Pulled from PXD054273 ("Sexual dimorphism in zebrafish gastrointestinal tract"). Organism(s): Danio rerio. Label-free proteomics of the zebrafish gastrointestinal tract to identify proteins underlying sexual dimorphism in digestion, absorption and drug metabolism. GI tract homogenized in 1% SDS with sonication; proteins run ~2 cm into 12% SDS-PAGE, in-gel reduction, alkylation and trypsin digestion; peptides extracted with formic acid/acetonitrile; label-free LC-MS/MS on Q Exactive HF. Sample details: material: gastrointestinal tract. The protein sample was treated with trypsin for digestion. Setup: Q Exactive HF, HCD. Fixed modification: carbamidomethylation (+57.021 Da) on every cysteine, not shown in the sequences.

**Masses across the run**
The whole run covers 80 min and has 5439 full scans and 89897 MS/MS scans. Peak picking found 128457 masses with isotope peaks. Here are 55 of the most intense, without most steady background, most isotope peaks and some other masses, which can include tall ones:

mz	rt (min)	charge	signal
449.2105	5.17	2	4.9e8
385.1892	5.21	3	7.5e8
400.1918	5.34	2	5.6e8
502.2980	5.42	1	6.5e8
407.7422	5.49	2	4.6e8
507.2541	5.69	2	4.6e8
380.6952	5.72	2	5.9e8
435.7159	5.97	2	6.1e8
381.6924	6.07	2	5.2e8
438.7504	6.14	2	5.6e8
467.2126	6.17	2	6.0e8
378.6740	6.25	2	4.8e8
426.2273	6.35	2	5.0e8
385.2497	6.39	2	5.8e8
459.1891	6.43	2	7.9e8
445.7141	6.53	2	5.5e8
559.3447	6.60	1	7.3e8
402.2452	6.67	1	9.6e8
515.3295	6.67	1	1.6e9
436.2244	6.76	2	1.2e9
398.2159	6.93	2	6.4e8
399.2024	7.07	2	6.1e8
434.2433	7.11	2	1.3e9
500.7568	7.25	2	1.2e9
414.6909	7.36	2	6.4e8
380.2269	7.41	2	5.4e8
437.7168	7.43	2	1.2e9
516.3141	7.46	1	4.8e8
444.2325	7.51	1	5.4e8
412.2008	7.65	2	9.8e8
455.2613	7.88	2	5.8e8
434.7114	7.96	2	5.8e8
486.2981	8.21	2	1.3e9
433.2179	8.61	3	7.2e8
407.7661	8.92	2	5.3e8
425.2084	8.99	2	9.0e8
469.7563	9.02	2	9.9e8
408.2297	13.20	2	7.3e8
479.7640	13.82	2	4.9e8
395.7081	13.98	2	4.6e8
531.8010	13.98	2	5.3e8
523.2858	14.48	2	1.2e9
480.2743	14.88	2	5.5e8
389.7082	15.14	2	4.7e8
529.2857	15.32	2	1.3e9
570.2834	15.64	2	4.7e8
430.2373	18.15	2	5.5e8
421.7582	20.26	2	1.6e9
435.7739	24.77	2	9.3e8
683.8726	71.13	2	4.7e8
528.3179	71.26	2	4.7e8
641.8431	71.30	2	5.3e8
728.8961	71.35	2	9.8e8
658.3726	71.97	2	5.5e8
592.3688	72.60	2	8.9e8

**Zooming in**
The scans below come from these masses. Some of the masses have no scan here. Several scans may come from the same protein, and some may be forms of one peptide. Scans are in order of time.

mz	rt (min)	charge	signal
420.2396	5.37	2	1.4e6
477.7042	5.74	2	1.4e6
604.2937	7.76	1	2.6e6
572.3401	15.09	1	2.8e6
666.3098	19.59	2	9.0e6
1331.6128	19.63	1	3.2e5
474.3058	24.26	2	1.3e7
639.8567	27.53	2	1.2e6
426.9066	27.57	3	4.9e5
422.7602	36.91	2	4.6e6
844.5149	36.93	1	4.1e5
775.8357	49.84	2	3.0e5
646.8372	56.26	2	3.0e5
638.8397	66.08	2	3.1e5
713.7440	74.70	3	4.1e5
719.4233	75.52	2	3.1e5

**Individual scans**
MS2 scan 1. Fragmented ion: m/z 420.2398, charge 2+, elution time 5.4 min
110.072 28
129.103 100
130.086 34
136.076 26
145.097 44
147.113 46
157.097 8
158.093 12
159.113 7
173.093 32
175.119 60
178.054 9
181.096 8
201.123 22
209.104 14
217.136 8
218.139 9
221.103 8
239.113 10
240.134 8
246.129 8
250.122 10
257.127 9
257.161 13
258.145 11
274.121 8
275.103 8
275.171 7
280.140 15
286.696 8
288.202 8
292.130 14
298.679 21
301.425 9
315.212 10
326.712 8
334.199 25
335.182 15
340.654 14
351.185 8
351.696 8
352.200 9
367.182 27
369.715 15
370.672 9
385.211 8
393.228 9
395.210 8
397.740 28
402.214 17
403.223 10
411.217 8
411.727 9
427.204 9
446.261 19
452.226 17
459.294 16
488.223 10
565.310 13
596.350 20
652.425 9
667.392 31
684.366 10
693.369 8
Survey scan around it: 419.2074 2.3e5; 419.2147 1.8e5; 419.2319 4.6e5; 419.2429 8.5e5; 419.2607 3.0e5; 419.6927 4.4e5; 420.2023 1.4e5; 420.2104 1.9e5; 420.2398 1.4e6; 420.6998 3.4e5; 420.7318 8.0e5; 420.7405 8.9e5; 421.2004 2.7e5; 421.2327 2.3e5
Candidates, best first:
1. TAAHAIQK: high, 99%
Peak identities: 110.072: Imm-H, 129.103: y1-H2O, 130.086: y1-NH3, 145.097: a2, 147.113: y1, 173.093: b2, 257.161: y2-H2O, 258.145: y2-NH3, 275.171: y2, 280.140: int(AAH), 298.679: y5^2, 334.199: y6^2, 369.715: y7^2, 393.228: int(AHAI), 411.727: prec-NH3^2, 452.226: b5, 459.294: y4, 565.310: b6, 596.350: y5, 667.392: y6, 693.369: b7

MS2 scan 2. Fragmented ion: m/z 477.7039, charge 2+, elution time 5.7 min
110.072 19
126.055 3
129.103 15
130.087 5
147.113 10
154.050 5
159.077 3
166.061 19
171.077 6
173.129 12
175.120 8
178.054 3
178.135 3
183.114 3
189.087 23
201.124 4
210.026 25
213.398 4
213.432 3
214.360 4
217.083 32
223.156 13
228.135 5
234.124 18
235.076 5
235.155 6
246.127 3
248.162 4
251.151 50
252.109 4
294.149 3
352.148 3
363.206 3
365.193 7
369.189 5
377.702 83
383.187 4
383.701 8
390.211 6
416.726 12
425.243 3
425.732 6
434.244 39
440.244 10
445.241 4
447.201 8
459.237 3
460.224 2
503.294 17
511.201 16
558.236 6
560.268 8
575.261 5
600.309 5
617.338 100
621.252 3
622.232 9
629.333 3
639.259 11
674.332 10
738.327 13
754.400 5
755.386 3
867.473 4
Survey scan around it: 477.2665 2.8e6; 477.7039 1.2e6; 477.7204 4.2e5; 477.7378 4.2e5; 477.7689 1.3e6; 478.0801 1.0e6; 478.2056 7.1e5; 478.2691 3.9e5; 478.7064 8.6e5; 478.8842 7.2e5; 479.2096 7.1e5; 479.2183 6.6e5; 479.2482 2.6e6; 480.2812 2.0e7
Candidates, best first:
1. SEVQGCM(+15.99)K: high, 99%
Peak identities: 129.103: y1-H2O, 130.087: y1-NH3, 147.113: y1, 189.087: a2, 217.083: b2, 294.149: y2, 447.201: y4-CH4SO, 511.201: y4, 575.261: y5-CH4SO, 622.232: y5-NH3, 639.259: y5, 674.332: y6-CH4SO, 738.327: y6

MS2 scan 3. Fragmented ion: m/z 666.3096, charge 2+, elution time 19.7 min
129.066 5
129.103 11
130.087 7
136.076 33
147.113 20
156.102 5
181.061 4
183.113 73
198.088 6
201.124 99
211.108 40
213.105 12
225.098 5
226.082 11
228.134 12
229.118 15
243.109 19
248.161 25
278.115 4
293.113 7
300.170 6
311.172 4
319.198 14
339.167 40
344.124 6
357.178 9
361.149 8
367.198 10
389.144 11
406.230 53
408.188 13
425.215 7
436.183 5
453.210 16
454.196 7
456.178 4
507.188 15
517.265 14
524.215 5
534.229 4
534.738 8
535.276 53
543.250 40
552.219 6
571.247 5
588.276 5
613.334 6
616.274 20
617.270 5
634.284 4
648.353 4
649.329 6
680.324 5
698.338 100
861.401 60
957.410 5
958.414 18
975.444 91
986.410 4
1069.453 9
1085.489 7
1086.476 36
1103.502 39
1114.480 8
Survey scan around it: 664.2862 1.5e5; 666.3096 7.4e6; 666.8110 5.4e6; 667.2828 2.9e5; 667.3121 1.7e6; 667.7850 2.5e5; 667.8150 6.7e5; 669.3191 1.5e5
Candidates, best first:
1. EVQNYYESATK: high, 99%
Peak identities: 129.103: y1-H2O, 130.087: y1-NH3, 136.076: Imm-Y, 147.113: y1, 201.124: a2, 211.108: b2-H2O, 228.134: int(VQ), 229.118: b2, 243.109: int(QN), 248.161: y2, 278.115: int(NY), 293.113: int(YE), 319.198: y3, 339.167: b3-H2O, 357.178: b3, 406.230: y4, 453.210: b4-H2O, 454.196: b4-NH3, 456.178: int(YYE), 517.265: y5-H2O, 535.276: y5, 543.250: y9-H2O^2, 616.274: b5-H2O, 634.284: b5, 680.324: y6-H2O, 698.338: y6, 861.401: y7, 958.414: y8-NH3, 975.444: y8, 1085.489: y9-H2O, 1086.476: y9-NH3, 1103.502: y9

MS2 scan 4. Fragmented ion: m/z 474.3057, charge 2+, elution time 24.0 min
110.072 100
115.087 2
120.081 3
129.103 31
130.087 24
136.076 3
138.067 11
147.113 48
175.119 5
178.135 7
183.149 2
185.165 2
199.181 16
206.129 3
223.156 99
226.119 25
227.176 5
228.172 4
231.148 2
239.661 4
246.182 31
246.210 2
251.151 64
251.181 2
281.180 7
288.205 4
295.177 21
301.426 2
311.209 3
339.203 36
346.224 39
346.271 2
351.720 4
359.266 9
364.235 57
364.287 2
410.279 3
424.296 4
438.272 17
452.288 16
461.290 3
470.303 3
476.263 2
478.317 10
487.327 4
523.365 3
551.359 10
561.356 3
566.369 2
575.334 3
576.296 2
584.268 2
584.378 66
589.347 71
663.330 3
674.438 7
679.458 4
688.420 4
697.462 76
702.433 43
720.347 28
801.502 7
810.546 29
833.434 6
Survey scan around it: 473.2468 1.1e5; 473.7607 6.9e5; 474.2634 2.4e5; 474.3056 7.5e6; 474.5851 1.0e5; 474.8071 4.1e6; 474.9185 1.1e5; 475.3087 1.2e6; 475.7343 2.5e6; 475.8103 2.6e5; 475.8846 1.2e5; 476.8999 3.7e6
Candidates, best first:
1. HIIPQIVK: high, 99%
Peak identities: 110.072: Imm-H, 129.103: y1-H2O, 130.087: y1-NH3, 147.113: y1, 199.181: int(II-CO), 223.156: a2, 226.119: int(PQ), 227.176: int(II), 228.172: y2-H2O, 231.148: b4^2, 246.182: y2, 251.151: b2, 295.177: b5^2, 339.203: int(IPQ), 346.224: b3-H2O, 351.720: b6^2, 359.266: y3, 364.235: b3, 438.272: int(PQIV), 452.288: int(IIPQ), 461.290: b4, 470.303: y4-NH3, 487.327: y4, 561.356: a5, 584.378: y5, 589.347: b5, 674.438: a6, 697.462: y6, 702.433: b6, 801.502: b7, 810.546: y7

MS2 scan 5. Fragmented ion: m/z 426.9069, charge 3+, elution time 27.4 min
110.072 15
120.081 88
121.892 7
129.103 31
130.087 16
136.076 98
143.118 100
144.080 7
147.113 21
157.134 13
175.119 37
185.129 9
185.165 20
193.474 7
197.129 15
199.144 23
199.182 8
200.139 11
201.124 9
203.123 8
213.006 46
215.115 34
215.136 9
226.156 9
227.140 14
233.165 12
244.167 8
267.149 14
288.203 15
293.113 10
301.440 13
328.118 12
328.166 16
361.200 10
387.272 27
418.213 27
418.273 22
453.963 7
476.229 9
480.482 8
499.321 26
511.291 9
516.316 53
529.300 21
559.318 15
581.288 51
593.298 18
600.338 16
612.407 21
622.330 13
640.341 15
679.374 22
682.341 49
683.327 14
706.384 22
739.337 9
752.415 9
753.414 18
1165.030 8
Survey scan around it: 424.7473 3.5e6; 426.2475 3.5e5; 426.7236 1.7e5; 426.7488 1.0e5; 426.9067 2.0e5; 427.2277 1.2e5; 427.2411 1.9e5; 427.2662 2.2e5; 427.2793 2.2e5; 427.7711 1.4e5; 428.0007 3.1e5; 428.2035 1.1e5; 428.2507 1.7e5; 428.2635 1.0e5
Candidates, best first:
1. KVVDSAYEVIR: high, 99%
Peak identities: 136.076: Imm-Y, 175.119: y1, 288.203: y2, 387.272: y3, 511.291: b5-H2O, 516.316: y4, 529.300: b5, 600.338: b6, 679.374: y5

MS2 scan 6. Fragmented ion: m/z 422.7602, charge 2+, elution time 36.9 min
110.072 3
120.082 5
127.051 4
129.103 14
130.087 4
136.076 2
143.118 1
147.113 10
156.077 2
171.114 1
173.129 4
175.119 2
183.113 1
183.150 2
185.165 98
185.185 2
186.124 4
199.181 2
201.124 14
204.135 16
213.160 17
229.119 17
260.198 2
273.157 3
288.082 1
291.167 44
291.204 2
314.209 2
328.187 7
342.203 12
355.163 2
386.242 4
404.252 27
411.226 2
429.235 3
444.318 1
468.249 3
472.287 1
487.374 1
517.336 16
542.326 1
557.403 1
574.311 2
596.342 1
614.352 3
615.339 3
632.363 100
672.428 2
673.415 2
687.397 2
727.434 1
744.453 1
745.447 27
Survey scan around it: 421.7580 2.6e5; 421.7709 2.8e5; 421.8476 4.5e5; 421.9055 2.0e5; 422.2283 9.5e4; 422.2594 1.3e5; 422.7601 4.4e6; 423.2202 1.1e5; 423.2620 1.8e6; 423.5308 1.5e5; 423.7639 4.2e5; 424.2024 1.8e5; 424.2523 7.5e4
Candidates, best first:
1. VIDILSGK: high, 98%
Peak identities: 129.103: y1-H2O, 130.087: y1-NH3, 147.113: y1, 173.129: int(LS-CO), 183.113: int(LS-H2O), 185.165: a2, 186.124: y2-H2O, 201.124: int(LS), 204.135: y2, 213.160: b2, 229.119: int(ID), 273.157: y3-H2O, 291.167: y3, 314.209: int(ILS), 328.187: b3, 342.203: int(IDI), 386.242: y4-H2O, 404.252: y4, 429.235: int(DILS), 517.336: y5, 614.352: y6-H2O, 615.339: y6-NH3, 632.363: y6, 727.434: y7-H2O, 745.447: y7

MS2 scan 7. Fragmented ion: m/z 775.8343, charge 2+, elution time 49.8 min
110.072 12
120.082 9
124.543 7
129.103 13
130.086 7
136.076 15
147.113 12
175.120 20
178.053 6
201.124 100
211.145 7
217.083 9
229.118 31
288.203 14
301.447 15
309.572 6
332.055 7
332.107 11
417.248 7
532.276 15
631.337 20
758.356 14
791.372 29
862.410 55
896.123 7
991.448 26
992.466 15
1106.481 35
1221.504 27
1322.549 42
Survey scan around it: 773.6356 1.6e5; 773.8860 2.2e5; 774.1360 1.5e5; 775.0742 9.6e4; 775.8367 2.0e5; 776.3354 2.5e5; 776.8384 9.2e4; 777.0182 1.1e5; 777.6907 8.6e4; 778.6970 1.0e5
Candidates, best first:
1. DITDDEACVDELR: high, 99%
Peak identities: 175.120: y1, 201.124: a2, 217.083: int(TD), 229.118: b2, 288.203: y2, 332.107: int(TDD), 417.248: y3, 532.276: y4, 631.337: y5, 791.372: y6, 862.410: y7, 991.448: y8, 1106.481: y9, 1221.504: y10, 1322.549: y11

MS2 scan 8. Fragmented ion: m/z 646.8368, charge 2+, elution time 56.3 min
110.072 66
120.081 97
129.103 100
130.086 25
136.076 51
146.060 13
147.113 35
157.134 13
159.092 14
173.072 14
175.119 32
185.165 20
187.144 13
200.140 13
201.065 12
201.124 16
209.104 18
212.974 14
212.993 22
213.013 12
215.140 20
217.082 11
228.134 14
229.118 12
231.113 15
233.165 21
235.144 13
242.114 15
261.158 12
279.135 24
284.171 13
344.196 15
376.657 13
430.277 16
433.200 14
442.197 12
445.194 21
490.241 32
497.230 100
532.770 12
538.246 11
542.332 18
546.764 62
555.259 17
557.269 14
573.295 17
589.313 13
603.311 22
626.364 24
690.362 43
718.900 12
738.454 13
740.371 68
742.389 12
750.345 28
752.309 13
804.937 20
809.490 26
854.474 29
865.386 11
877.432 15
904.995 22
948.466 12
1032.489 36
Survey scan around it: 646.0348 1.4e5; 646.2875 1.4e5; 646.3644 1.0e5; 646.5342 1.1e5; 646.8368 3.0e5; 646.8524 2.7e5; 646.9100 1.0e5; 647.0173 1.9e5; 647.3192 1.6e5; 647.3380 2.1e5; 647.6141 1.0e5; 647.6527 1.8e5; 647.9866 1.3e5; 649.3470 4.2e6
Candidates, best first:
1. LFDNITVPM(+15.99)AR: high, 99%
Peak identities: 120.081: Imm-F, 175.119: y1, 233.165: a2, 261.158: b2, 490.241: y4, 589.313: y5, 603.311: b5, 626.364: y6-CH4SO, 690.362: y6

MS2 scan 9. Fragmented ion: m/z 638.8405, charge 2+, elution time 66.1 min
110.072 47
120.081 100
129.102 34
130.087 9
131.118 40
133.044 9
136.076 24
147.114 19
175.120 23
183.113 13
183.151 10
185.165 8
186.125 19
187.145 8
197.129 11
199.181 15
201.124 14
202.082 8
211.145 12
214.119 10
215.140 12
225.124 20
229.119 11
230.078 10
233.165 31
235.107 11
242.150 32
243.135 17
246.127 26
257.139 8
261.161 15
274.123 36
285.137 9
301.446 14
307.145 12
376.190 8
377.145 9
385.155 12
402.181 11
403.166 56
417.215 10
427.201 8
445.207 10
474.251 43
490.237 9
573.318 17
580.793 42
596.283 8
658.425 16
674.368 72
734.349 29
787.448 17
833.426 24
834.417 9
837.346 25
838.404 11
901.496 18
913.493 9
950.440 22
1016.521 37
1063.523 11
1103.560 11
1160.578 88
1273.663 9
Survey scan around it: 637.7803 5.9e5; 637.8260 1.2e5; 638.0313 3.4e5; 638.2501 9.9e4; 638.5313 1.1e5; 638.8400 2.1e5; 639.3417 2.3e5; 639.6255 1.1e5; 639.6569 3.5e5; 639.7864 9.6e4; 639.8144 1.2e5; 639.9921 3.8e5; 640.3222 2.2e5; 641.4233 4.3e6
Compared with scan 8, the neutral mass is about 15.99 Da lighter. The peaks in common include scan 8's b2 and y1. Moved by the same mass: scan 8's y4 to 474.251, y5 to 573.318, y6 to 674.368.
Candidates, best first:
1. LFDNITVPMAR: high, 99%
Peak identities: 120.081: Imm-F, 175.120: y1, 233.165: a2, 261.161: b2, 376.190: b3, 377.145: int(FDN), 474.251: y4, 490.237: b4, 573.318: y5, 674.368: y6, 787.448: y7, 901.496: y8, 1016.521: y9

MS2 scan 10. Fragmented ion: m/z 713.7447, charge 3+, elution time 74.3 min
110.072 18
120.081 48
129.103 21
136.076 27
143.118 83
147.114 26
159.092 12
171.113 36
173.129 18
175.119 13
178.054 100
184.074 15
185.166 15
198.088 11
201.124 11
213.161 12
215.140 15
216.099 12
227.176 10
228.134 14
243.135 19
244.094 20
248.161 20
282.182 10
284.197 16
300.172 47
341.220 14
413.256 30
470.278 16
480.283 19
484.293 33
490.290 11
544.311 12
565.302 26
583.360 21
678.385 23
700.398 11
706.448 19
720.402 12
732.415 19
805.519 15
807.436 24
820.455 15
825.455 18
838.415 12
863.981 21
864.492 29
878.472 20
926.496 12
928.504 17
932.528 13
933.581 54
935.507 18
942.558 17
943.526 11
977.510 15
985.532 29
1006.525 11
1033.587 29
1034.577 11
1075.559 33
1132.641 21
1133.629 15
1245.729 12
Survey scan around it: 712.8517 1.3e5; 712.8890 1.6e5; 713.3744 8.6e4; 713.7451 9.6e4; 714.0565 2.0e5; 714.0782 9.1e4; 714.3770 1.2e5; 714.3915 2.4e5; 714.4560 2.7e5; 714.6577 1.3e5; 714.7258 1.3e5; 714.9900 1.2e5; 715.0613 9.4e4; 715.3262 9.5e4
Candidates, best first:
1. VINHETIAGASIGAVIIYAVK: high, 99%
Peak identities: 110.072: Imm-H, 129.103: y1-H2O, 136.076: Imm-Y, 147.114: y1, 185.166: a2, 198.088: int(GAS-H2O), 213.161: b2, 216.099: int(GAS), 228.134: int(GAV), 284.197: int(AVI), 341.220: int(IGAV), 480.283: y4, 706.448: y6, 805.519: y7, 807.436: b7, 878.472: b8, 933.581: y9, 935.507: b9, 1006.525: b10, 1075.559: b11-H2O

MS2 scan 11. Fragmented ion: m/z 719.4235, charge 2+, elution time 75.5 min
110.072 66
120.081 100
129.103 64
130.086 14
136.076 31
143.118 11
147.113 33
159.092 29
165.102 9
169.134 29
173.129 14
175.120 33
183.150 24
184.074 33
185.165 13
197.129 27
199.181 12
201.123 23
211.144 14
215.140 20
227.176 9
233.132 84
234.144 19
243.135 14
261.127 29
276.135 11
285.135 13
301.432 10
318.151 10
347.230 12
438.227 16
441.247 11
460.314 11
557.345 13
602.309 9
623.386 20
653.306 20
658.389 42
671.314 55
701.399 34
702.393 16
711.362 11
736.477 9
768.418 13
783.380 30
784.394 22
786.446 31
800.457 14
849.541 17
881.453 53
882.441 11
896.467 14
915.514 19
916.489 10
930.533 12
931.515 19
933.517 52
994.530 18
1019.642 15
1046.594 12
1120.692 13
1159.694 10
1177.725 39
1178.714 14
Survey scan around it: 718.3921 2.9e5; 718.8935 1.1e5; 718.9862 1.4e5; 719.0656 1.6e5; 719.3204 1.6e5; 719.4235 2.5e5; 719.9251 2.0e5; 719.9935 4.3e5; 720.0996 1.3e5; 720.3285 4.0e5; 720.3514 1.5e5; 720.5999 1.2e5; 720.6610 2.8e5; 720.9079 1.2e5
Candidates, best first:
1. M(+15.99)LGTGLLLYLLSK: high, 99%
Peak identities: 129.103: y1-H2O, 130.086: y1-NH3, 136.076: Imm-Y, 147.113: y1, 197.129: b2-CH4SO, 233.132: a2, 234.144: y2, 261.127: b2, 318.151: b3, 347.230: y3, 460.314: y4, 623.386: y5, 702.393: b7, 849.541: y7, 1019.642: y9, 1120.692: y10, 1159.694: y11-H2O, 1177.725: y11

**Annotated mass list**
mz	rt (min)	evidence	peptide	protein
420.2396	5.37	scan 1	TAAHAIQK	ap3b1a
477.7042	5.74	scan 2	SEVQGCM(+15.99)K	tspan2a
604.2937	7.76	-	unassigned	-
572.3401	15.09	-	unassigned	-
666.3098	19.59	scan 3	EVQNYYESATK	tspan2a
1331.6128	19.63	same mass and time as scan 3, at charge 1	EVQNYYESATK	tspan2a
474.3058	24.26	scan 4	HIIPQIVK	ldhbb (or a close relative)
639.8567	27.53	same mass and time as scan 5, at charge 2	KVVDSAYEVIR	ldhbb
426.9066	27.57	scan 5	KVVDSAYEVIR	ldhbb
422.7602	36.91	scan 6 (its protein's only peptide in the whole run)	VIDILSGK	tap2t (rests on one peptide)
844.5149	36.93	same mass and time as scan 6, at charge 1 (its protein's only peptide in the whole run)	VIDILSGK	tap2t (rests on one peptide)
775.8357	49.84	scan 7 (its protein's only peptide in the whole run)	DITDDEACVDELR	snx14 (rests on one peptide)
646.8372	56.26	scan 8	LFDNITVPM(+15.99)AR	ap3b1a
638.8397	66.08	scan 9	LFDNITVPMAR	ap3b1a
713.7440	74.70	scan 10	VINHETIAGASIGAVIIYAVK	atp5pb
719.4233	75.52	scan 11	M(+15.99)LGTGLLLYLLSK	atp5pb

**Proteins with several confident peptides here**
- Scans 1, 8 and 9: 2 peptides of AP-3 complex subunit beta-1 isoform X1 (ap3b1a, A0AC58ICB1). These scans cover residues 182-189 and 497-507 of its 1116 residues.
- Scans 2 and 3: 2 peptides of Tetraspanin (tspan2a, Q503H8). These scans cover residues 2-9 and 119-129 of its 211 residues.
- Scans 4 and 5: 2 peptides of L-lactate dehydrogenase B-B chain (ldhbb, Q6DGK2). These scans cover residues 120-127 and 234-244 of its 334 residues. 1 of the peptides could also come from a close relative.
- Scans 10 and 11: 2 peptides of ATP synthase subunit b (atp5pb, Q5XJJ3). These scans cover residues 74-86 and 90-110 of its 252 residues.